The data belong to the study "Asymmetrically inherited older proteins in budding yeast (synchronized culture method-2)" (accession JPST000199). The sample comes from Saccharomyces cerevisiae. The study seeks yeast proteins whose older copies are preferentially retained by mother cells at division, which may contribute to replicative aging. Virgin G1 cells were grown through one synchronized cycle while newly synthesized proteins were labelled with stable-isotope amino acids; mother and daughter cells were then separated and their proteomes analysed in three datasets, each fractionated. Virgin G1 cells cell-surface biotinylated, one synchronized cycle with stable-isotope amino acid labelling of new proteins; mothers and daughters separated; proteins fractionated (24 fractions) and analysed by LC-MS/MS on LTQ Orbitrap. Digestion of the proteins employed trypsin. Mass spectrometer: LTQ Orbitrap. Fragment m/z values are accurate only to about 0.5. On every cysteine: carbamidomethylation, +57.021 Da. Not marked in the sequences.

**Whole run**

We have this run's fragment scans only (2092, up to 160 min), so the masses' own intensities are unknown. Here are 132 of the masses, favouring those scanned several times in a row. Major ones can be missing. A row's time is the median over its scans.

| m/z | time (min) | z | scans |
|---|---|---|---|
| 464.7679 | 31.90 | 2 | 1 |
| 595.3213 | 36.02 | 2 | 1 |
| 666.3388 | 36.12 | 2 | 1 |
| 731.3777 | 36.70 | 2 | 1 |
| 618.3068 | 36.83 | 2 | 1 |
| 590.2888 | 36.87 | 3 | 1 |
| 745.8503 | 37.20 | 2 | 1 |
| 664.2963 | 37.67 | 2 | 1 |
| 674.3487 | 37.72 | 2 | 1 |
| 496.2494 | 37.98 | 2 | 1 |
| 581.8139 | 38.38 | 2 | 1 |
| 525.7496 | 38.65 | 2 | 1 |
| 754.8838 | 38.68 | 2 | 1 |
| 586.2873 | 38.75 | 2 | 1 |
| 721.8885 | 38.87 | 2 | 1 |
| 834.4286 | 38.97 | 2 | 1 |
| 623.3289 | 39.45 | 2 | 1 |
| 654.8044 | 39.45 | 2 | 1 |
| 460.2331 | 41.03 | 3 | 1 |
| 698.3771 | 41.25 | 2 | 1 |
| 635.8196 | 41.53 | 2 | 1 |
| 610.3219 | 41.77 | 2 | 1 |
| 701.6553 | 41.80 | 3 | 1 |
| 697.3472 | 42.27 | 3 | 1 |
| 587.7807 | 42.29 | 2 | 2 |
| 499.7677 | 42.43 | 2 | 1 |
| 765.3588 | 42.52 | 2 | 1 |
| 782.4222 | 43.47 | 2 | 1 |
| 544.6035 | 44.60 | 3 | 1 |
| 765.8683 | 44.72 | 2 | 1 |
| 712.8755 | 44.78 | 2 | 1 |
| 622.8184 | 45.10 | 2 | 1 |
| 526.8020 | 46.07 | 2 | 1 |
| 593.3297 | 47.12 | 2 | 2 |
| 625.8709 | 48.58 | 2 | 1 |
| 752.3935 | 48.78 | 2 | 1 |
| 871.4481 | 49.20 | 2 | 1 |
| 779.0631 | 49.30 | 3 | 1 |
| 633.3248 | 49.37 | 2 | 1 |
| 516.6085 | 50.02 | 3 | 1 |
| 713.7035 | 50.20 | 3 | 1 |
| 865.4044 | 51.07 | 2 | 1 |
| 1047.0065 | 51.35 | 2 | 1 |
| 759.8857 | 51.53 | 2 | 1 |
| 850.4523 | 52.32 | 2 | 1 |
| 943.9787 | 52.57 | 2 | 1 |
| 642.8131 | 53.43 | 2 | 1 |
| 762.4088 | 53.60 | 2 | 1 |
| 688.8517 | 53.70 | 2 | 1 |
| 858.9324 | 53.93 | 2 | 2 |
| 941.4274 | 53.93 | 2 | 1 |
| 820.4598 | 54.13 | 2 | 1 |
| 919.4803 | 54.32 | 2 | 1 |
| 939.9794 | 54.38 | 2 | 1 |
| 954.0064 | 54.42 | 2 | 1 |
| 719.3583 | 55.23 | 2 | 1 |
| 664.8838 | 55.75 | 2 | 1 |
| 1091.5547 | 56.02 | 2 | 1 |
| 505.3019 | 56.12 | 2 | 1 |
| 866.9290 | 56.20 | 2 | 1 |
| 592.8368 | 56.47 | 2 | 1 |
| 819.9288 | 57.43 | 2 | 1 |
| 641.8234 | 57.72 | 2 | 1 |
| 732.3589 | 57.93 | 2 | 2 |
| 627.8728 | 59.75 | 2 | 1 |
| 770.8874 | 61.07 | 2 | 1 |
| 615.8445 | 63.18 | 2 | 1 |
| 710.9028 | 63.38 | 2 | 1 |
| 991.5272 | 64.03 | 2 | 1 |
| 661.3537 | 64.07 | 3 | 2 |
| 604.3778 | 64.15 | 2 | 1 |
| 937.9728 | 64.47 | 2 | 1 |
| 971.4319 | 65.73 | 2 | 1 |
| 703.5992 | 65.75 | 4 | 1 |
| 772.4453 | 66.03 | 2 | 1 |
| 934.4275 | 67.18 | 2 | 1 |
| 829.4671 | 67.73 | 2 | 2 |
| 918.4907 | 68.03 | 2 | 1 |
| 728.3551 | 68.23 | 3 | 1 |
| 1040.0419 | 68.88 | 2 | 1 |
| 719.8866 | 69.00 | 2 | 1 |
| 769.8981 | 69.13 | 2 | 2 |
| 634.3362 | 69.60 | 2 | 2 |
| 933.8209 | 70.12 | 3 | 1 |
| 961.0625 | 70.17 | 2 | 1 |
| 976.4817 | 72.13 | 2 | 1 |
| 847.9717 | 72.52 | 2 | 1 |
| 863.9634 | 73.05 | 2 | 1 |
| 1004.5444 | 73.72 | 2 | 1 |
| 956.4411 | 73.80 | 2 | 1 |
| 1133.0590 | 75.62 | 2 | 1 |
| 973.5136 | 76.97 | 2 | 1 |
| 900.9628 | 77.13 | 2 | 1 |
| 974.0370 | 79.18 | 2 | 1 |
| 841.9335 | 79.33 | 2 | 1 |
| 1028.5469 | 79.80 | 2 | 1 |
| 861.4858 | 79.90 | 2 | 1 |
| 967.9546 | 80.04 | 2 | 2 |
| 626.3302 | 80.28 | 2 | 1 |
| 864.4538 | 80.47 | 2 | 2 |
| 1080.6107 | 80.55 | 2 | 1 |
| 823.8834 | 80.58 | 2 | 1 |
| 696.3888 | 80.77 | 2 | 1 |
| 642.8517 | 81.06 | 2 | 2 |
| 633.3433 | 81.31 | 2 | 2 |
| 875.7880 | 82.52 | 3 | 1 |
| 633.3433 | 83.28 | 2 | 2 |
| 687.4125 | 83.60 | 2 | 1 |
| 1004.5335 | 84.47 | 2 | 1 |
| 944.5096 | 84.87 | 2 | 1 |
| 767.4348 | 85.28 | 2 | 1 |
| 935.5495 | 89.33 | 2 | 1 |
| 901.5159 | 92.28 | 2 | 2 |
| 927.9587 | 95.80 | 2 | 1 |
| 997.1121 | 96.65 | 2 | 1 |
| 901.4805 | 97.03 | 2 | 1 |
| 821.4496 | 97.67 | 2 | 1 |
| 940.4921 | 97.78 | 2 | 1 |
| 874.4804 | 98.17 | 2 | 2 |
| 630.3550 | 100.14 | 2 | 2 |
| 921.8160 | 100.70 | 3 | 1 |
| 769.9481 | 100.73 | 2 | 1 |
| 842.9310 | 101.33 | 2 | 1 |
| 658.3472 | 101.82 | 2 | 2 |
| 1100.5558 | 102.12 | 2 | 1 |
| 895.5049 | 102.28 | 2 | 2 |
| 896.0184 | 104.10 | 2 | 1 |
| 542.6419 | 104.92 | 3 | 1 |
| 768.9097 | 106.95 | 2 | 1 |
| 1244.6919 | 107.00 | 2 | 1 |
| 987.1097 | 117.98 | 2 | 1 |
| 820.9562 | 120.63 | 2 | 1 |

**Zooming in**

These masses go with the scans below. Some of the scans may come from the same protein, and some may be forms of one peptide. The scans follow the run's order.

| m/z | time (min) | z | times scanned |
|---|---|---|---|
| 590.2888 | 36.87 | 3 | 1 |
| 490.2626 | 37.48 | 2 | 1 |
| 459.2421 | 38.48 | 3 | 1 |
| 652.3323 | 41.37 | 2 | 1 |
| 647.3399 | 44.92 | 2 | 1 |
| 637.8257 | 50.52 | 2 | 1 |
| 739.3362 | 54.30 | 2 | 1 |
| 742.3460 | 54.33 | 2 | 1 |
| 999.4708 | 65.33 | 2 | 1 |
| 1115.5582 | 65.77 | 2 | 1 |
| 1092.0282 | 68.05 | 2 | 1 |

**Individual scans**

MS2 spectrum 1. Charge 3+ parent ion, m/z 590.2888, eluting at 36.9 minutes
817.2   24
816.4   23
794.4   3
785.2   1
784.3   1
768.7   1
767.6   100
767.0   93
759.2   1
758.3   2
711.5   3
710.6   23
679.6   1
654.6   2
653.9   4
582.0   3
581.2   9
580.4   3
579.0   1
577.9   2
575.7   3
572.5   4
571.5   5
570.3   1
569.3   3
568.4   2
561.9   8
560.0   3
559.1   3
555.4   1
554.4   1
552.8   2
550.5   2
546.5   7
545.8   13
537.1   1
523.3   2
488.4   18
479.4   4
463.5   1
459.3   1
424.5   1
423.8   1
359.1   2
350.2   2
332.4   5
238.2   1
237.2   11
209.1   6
Assigned peaks:
- y(12)(2+), 767.0
- y(11)(2+), 710.6
- y(13)(2+), 816.4
- y(7)(2+), 488.4
- y(8)(2+), 545.8
- b(2), 237.2
- a(2), 209.1
- y(10)(2+), 653.9
- b(7), 794.4
- b(3), 350.2
First choice: HVIITDDEEEEQRR, probability 99%
Source protein: RING finger protein PSH1 (PSH1, Q12161)

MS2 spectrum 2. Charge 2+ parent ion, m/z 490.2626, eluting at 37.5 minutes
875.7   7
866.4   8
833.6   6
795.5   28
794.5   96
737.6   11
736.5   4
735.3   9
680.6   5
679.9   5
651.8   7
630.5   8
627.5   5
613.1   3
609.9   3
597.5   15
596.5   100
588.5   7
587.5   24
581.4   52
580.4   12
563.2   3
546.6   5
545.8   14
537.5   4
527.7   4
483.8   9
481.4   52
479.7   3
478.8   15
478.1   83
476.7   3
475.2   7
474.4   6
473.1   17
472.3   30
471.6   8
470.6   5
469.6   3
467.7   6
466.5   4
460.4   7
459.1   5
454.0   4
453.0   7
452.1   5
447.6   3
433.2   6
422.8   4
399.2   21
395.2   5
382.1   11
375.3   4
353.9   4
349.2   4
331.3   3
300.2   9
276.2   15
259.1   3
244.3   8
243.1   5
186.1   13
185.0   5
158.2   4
Assigned peaks:
- y(8), 794.5
- y(5), 581.4
- parent-H2O(2+), 481.4
- y(8) isotope, 795.5
- b(5), 399.2
- b(2), 186.1
- y(7), 737.6
- b(4), 300.2
- y(3), 395.2
- b(3), 243.1
- a(2), 158.2
First choice: NAGGVGELEK(+6), probability 99%
Source protein: V-type proton ATPase subunit G (VMA10, P48836)

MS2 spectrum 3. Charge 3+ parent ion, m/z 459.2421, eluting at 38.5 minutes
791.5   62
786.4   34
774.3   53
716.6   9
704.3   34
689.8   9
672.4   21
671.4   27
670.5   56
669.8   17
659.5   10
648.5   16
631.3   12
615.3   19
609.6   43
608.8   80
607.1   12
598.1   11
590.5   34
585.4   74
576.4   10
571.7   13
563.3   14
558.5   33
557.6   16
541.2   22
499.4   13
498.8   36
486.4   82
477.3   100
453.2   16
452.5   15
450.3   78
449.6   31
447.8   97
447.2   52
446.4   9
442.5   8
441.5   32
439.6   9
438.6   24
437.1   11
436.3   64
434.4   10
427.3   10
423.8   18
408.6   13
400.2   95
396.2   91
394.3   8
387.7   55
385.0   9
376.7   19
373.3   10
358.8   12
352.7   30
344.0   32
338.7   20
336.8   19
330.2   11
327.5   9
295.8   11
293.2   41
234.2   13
Assigned peaks:
- y(4), 477.3
- y(7)(2+), 396.2
- b(4), 486.4
- b(8)(2+), 450.3
- b(5), 585.4
- y(7), 791.5
- y(5), 590.5
- b(7), 786.4
- y(6), 704.3
- y(6)(2+), 352.7
- b(6)(2+), 336.8
- b(11)(2+) or y(11)-H2O(2+), 615.3
- y(2), 234.2
- b(3), 373.3
First choice: KEDIVSNINESK, probability 99%
Source protein: RNA polymerase II transcriptional coactivator SUB1 (SUB1, P54000)

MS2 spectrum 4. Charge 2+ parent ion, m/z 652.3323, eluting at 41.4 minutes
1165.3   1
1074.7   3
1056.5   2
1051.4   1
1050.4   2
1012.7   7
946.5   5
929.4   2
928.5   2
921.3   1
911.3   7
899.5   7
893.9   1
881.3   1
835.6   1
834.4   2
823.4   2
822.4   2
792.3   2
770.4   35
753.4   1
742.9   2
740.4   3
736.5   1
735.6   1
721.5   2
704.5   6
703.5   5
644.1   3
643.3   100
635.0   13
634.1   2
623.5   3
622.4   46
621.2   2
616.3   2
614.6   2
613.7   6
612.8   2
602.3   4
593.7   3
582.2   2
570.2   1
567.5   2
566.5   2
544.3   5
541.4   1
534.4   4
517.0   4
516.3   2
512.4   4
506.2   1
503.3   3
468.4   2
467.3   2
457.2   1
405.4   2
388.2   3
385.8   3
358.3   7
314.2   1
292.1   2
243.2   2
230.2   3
Assigned peaks:
- parent-H2O(2+), 643.3
- y(7), 770.4
- y(8), 899.5
- y(3), 358.3
- y(9), 1012.7
- b(8), 946.5
- y(5), 544.3
- b(4), 534.4
- y(7)(2+), 385.8
- b(9), 1074.7
- y(2), 230.2
- b(3)-NH3, 388.2
- b(3), 405.4
- b(2), 292.1
- b(4)-H2O, 516.3
First choice: QYIEPESVKPN, probability 99%
Source protein: mRNA cap guanine-N(7) methyltransferase (ABD1, P32783)

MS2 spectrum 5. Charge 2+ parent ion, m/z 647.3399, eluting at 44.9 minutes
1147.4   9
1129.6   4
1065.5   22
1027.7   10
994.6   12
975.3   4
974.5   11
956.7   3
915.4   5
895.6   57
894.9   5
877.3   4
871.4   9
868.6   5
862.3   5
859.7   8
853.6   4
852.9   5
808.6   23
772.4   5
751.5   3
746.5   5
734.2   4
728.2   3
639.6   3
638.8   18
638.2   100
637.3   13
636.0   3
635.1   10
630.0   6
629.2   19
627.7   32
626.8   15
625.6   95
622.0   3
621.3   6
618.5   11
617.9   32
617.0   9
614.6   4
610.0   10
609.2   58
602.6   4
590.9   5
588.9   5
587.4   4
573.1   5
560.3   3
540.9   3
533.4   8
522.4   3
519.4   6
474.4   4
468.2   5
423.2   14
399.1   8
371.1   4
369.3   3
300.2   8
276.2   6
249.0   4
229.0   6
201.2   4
Assigned peaks:
- parent-H2O(2+), 638.2
- y(8), 895.6
- y(7), 808.6
- y(10), 1065.5
- y(3), 423.2
- y(9), 994.6
- b(11), 1147.4
- b(9), 871.4
- y(10)(2+), 533.4
- b(4), 399.1
- b(3), 300.2
- y(2), 276.2
- b(2), 229.0
- b(8), 772.4
- b(5)-H2O, 468.2
- a(4), 371.1
- b(11)-H2O, 1129.6
- a(2), 201.2
- y(4), 522.4
- y(6), 751.5
First choice: VEAVSGQTVFEK, probability 99%
Source protein: ADIPOR-like receptor IZH1 (IZH1, Q03419)

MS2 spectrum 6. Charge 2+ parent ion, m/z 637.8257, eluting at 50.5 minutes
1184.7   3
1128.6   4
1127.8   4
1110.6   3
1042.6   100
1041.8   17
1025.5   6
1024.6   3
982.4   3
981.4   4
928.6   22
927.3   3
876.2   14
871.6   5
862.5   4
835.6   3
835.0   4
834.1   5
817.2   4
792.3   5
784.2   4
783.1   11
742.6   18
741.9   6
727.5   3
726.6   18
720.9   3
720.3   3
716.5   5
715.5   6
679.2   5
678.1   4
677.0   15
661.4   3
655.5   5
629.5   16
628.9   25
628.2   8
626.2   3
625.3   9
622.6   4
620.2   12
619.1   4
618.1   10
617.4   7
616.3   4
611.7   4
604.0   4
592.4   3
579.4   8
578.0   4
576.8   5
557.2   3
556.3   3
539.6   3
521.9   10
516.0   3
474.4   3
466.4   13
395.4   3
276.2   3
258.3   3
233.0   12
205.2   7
Assigned peaks:
- y(9), 1042.6
- parent-H2O(2+), 628.9
- y(8), 928.6
- y(6), 742.6
- y(4), 466.4
- b(2), 233.0
- y(9)(2+), 521.9
- y(5), 579.4
- a(2), 205.2
- y(9)-NH3, 1025.5
- y(7), 871.6
- b(7)-NH3, 792.3
- b(6)-NH3, 679.2
- b(8)-H2O, 862.5
- y(9)-H2O, 1024.6
- y(3), 395.4
First choice: TMNGEYIALEK(+6), probability 99%
Source protein: Long-chain-fatty-acid--CoA ligase 1 (FAA1, P30624)

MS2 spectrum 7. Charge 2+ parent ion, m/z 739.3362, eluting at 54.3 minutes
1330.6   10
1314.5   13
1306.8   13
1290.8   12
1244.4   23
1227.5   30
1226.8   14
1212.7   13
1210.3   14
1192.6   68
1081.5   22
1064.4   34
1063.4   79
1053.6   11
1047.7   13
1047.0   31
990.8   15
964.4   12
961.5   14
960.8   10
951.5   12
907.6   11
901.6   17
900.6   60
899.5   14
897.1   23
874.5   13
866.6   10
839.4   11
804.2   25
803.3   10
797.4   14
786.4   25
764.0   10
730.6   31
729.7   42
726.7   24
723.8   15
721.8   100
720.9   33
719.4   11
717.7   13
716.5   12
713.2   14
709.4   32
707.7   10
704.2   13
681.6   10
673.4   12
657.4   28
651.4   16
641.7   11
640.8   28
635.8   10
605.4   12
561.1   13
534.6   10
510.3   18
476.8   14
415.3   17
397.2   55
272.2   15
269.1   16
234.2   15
Assigned peaks:
- y(8), 1063.4
- y(9), 1192.6
- y(7), 900.6
- y(3), 397.2
- y(8) isotope, 1064.4
- b(10)-NH3, 1227.5
- y(5), 657.4
- b(7)-NH3, 804.2
- y(6), 786.4
- b(10), 1244.4
- b(9), 1081.5
- y(4), 510.3
- y(7) isotope, 901.6
- b(4), 415.3
- b(3)-NH3, 269.1
- y(2), 234.2
- y(10), 1306.8
- b(5)-NH3, 561.1
- b(11)-NH3, 1314.5
- b(7)-H2O, 803.3
First choice: NGNEYNEFLYSK, probability 99%
Source protein: Cytochrome b-c1 complex subunit 8, mitochondrial (QCR8, P08525)

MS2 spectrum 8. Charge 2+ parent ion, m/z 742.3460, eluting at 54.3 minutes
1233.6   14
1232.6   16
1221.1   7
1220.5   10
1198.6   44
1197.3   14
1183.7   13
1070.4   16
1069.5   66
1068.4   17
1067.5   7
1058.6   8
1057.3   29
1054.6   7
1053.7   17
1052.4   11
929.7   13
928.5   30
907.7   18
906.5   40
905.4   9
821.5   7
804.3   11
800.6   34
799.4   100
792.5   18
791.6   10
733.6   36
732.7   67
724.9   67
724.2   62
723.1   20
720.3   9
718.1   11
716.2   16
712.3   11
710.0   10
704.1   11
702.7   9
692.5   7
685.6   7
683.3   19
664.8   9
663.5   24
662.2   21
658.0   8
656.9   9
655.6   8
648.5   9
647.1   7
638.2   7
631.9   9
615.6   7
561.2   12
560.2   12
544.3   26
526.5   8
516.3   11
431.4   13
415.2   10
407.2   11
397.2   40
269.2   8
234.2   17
Against scan 7, the neutral mass is about 6.02 Da heavier. Recurring here: that scan's b(4). Moved by the same mass: that scan's y(4) to 516.3, y(5) to 663.5, y(6) to 792.5, y(7) to 906.5, y(8) to 1069.5.
Assigned peaks:
- y(8), 1069.5
- y(9), 1198.6
- y(7), 906.5
- y(5), 663.5
- y(6), 792.5
- y(7) isotope, 907.7
- y(8) isotope, 1070.4
- b(5)-H2O, 560.2
- b(7)-NH3, 804.3
- y(4), 516.3
- b(4), 415.2
- y(10)(2+), 656.9
- y(8)-H2O(2+), 526.5
- b(3)-NH3, 269.2
- b(7), 821.5
- b(6), 692.5
- y(11)(2+), 685.6
First choice: NGNEYNEFLYSK(+6), probability 99%
Source protein: Cytochrome b-c1 complex subunit 8, mitochondrial (QCR8, P08525)

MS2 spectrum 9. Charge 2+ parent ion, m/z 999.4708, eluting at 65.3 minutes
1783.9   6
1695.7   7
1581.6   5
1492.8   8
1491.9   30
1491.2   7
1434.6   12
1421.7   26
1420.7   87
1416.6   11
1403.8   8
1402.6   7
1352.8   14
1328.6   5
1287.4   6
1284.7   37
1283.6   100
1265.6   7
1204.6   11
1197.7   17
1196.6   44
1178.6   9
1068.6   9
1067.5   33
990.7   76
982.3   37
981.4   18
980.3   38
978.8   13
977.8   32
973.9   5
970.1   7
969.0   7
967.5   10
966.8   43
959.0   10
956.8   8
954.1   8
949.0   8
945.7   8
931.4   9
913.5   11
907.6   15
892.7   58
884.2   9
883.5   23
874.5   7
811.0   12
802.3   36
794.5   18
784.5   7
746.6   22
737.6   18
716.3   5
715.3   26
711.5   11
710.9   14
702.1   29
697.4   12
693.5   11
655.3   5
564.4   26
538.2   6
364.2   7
Assigned peaks:
- y(10), 1283.6
- y(11), 1420.7
- parent-H2O(2+), 990.7
- y(14)(2+), 892.7
- y(9), 1196.6
- y(10) isotope, 1284.7
- b(7), 802.3
- y(8), 1067.5
- y(12), 1491.9
- b(6), 715.3
- y(4), 564.4
- y(11) isotope, 1421.7
- y(14)-H2O(2+), 883.5
- y(12)(2+), 746.6
- y(6), 794.5
- y(9) isotope, 1197.7
- y(7), 907.6
- y(11)(2+), 710.9
- b(6)-H2O, 697.4
- b(12), 1434.6
- y(13)(2+), 811.0
- y(5), 693.5
- b(8)-H2O, 913.5
- b(12)-H2O, 1416.6
- b(10), 1204.6
- y(9)-H2O, 1178.6
- b(8), 931.4
- y(8) isotope, 1068.6
- y(15)(2+), 949.0
- y(12) isotope, 1492.8
- y(10)-H2O, 1265.6
- y(11)-H2O, 1402.6
- b(7)-H2O, 784.5
- y(14), 1783.9
- b(13), 1581.6
- b(6) isotope, 716.3
First choice: TIYEAHSECLTEFIER, probability 99%
Source protein: Protein transport protein SEC31 (SEC31, P38968)

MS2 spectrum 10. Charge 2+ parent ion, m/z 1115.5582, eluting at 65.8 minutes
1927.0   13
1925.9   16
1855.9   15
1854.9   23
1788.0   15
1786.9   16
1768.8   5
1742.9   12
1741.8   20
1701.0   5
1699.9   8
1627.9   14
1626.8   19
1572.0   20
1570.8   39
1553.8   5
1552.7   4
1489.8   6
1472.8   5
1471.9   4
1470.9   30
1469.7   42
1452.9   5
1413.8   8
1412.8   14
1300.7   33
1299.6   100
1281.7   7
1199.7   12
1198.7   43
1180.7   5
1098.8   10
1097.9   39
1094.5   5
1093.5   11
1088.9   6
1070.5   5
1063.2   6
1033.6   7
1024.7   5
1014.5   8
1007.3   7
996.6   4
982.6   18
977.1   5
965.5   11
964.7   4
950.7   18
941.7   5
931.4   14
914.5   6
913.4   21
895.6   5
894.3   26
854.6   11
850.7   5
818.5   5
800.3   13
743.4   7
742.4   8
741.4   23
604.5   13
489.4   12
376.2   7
Assigned peaks:
- y(12), 1299.6
- y(11), 1198.7
- y(14), 1469.7
- y(15), 1570.8
- y(12) isotope, 1300.7
- y(14) isotope, 1470.9
- y(17)(2+), 894.3
- y(7), 741.4
- b(17), 1854.9
- b(9)-H2O, 913.4
- b(16), 1741.8
- y(15) isotope, 1572.0
- b(15), 1626.8
- y(9), 982.6
- y(18)(2+), 950.7
- y(17), 1786.9
- b(18), 1925.9
- b(17) isotope, 1855.9
- y(17) isotope, 1788.0
- b(15) isotope, 1627.9
- b(9), 931.4
- y(13), 1412.8
- y(6), 604.5
- b(8)-H2O, 800.3
- b(18) isotope, 1927.0
- y(11) isotope, 1199.7
- b(16) isotope, 1742.9
- y(5), 489.4
- y(8), 854.6
- y(10)-H2O, 1093.5
- y(9)-NH3, 965.5
- y(13) isotope, 1413.8
- y(16), 1699.9
- b(10)-H2O, 1014.5
- y(7) isotope, 742.4
- y(4), 376.2
- y(12)-H2O, 1281.7
- b(14), 1489.8
- y(18)-H2O(2+), 941.7
- y(11)-H2O, 1180.7
- b(8), 818.5
- y(16) isotope, 1701.0
- y(15)-NH3, 1553.8
- y(17)-H2O, 1768.8
- b(14)-NH3, 1472.8
- y(15)-H2O, 1552.7
- y(9)-H2O, 964.7
First choice: GCIISETGITSEQIHDIASAK, probability 99%
Source protein: NADP-specific glutamate dehydrogenase 2 (GDH3, P39708)

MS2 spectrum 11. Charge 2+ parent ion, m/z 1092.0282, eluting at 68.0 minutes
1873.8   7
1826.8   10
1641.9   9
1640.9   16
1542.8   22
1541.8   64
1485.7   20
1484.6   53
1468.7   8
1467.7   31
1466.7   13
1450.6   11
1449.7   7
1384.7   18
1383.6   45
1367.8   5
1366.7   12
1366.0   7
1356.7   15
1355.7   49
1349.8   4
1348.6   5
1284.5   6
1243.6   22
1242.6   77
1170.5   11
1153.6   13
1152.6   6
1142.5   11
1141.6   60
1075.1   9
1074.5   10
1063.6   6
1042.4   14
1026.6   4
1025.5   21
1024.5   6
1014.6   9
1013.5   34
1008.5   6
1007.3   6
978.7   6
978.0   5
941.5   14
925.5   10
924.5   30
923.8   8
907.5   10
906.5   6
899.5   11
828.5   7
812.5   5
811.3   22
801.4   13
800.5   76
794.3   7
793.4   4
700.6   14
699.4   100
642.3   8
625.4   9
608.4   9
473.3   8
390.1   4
Assigned peaks:
- y(5), 699.4
- y(11), 1242.6
- y(6), 800.5
- y(13), 1541.8
- y(10), 1141.6
- b(14), 1484.6
- y(12), 1355.7
- b(13), 1383.6
- y(8), 1013.5
- b(14)-NH3, 1467.7
- b(8)-NH3, 924.5
- y(13) isotope, 1542.8
- b(7)-NH3, 811.3
- y(11) isotope, 1243.6
- b(9)-NH3, 1025.5
- b(14) isotope, 1485.7
- b(13) isotope, 1384.7
- y(14), 1640.9
- y(12) isotope, 1356.7
- b(9), 1042.4
- y(5) isotope, 700.6
- b(8), 941.5
- b(11)-NH3, 1153.6
- b(14)-H2O, 1466.7
- y(6) isotope, 801.4
- b(13)-NH3, 1366.7
- y(10) isotope, 1142.5
- b(11), 1170.5
- y(7), 899.5
- b(8)-NH3 isotope, 925.5
- y(16), 1826.8
- y(8) isotope, 1014.6
- y(14) isotope, 1641.9
- b(6)-NH3, 625.4
- y(3), 473.3
- b(6), 642.3
- b(14)-NH3 isotope, 1468.7
- b(17), 1873.8
- b(7), 828.5
- b(11)-H2O, 1152.6
- b(12), 1284.5
- b(9)-H2O, 1024.5
- y(17)(2+), 978.0
- b(7)-NH3 isotope, 812.5
- b(13)-NH3 isotope, 1367.8
- b(9)-NH3 isotope, 1026.6
First choice: NNQGEVWITGANVTPEYYK, probability 99%
Source protein: Long-chain-fatty-acid--CoA ligase 1 (FAA1, P30624)

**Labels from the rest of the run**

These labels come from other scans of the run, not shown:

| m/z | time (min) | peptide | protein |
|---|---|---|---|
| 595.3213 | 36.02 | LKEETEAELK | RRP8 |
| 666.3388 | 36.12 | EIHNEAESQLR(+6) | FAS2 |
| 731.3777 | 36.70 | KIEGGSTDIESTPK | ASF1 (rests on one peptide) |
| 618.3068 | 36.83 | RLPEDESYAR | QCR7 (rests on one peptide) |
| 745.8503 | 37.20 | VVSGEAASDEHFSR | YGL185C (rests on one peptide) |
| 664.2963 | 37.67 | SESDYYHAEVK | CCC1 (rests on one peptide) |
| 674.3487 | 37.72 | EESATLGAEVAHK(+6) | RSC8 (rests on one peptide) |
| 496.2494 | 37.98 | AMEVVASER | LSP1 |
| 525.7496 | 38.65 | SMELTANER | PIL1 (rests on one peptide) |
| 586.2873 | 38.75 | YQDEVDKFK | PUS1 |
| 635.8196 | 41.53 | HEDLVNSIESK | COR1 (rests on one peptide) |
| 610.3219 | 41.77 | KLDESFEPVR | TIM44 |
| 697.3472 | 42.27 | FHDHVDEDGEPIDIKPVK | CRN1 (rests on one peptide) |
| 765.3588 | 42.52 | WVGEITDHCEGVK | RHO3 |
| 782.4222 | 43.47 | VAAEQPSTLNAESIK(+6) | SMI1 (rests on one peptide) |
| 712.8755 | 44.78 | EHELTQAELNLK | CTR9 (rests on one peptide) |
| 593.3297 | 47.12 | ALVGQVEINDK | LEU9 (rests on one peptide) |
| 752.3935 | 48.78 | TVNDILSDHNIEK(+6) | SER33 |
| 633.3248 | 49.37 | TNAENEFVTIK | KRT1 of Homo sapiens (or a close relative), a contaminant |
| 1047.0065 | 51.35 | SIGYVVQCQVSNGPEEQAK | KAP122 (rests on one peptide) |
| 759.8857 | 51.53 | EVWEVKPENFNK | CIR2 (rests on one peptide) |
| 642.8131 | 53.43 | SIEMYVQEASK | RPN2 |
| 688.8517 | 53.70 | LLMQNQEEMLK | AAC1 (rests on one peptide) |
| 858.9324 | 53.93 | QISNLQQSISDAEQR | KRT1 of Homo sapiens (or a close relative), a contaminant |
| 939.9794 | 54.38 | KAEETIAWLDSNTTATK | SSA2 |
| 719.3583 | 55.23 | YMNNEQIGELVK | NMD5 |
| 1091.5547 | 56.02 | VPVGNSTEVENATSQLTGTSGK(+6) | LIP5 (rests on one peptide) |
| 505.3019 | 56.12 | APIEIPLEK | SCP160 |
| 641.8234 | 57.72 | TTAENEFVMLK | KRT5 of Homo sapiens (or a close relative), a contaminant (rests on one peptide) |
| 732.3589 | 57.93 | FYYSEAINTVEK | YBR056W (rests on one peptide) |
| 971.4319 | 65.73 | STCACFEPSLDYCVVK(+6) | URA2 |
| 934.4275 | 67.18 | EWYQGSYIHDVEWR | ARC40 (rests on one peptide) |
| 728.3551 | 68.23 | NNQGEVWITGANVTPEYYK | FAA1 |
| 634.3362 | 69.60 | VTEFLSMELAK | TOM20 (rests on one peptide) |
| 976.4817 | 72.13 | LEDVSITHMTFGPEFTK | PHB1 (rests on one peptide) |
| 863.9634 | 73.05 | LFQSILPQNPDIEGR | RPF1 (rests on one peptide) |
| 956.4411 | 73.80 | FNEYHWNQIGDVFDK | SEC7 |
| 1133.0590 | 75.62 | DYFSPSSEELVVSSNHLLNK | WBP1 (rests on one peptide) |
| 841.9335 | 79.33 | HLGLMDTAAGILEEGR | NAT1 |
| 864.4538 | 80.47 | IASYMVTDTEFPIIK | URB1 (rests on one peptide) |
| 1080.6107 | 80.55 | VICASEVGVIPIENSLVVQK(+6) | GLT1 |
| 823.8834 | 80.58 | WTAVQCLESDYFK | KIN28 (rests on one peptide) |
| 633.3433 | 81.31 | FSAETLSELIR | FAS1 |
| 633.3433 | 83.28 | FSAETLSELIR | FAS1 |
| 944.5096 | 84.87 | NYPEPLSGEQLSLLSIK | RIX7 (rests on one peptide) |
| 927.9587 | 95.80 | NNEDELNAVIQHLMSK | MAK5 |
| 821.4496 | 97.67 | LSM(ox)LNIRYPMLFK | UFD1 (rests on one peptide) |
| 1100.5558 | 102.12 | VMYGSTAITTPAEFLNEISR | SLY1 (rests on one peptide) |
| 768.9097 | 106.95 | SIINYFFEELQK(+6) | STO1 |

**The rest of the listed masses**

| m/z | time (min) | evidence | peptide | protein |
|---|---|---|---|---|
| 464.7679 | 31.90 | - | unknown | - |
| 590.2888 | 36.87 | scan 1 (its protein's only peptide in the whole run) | HVIITDDEEEEQRR | PSH1 (rests on one peptide) |
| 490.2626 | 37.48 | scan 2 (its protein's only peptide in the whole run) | NAGGVGELEK(+6) | VMA10 (rests on one peptide) |
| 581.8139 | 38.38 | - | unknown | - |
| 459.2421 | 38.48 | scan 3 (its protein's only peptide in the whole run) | KEDIVSNINESK | SUB1 (rests on one peptide) |
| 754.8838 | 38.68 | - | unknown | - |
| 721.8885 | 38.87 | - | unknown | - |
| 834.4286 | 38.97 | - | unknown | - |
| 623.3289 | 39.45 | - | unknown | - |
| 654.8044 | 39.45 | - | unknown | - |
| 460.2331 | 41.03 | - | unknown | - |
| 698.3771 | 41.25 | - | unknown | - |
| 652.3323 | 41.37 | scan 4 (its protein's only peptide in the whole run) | QYIEPESVKPN | ABD1 (rests on one peptide) |
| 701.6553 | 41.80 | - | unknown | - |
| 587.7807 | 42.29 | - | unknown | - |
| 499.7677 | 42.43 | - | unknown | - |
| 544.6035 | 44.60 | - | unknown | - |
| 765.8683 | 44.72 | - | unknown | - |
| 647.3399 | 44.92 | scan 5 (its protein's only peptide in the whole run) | VEAVSGQTVFEK | IZH1 (rests on one peptide) |
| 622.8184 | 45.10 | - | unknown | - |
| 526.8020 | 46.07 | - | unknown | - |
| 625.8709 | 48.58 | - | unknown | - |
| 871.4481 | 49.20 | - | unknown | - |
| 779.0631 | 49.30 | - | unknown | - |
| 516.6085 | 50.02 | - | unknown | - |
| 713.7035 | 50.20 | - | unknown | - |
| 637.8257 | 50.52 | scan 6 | TMNGEYIALEK(+6) | FAA1 |
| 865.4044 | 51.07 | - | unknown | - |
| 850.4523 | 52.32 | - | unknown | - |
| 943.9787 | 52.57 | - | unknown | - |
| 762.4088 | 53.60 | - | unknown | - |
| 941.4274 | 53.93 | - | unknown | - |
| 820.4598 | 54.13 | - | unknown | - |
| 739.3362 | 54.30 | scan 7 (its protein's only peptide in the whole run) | NGNEYNEFLYSK | QCR8 (rests on one peptide) |
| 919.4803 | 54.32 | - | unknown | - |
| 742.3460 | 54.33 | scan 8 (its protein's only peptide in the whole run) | NGNEYNEFLYSK(+6) | QCR8 (rests on one peptide) |
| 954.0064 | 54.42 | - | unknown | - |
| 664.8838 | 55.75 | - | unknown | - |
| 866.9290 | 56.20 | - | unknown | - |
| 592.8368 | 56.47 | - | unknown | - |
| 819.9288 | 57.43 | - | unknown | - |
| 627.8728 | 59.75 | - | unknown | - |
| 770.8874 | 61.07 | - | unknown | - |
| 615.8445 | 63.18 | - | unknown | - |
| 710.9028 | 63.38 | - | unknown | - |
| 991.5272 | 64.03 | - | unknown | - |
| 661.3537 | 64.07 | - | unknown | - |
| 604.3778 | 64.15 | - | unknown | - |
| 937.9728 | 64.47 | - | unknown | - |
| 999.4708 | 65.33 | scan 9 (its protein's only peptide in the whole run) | TIYEAHSECLTEFIER | SEC31 (rests on one peptide) |
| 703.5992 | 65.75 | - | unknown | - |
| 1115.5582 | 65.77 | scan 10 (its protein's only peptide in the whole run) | GCIISETGITSEQIHDIASAK | GDH3 (rests on one peptide) |
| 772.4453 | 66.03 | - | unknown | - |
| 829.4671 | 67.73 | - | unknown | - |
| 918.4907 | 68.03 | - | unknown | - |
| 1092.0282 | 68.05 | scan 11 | NNQGEVWITGANVTPEYYK | FAA1 |
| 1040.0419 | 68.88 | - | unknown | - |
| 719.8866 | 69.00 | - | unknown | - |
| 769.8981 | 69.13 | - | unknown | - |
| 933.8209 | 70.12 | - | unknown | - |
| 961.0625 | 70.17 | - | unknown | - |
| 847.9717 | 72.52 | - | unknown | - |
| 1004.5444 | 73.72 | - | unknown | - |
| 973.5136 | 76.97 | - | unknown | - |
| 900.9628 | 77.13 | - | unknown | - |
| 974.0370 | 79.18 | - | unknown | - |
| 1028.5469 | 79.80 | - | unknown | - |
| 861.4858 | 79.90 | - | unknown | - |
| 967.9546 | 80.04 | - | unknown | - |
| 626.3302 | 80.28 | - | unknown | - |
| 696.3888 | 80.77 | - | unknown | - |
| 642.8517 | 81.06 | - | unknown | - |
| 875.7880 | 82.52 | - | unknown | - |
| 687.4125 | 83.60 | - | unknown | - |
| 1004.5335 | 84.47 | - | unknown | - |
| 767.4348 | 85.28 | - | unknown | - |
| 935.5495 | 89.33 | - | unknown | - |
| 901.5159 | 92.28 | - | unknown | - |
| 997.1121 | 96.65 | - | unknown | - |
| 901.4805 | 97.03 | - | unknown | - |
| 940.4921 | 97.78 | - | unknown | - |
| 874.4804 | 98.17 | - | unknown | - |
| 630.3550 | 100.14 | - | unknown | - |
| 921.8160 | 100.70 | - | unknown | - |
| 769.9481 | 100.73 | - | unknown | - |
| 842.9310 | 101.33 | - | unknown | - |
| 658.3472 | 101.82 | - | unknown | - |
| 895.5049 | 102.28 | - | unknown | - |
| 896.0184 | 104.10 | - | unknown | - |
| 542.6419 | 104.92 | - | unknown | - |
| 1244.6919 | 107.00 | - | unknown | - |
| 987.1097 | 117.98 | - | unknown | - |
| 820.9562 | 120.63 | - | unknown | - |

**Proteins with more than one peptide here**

- Scans 6 and 11: 2 peptides of Long-chain-fatty-acid--CoA ligase 1 (FAA1, P30624). These scans cover residues 501-519 and 560-570 of its 700 residues.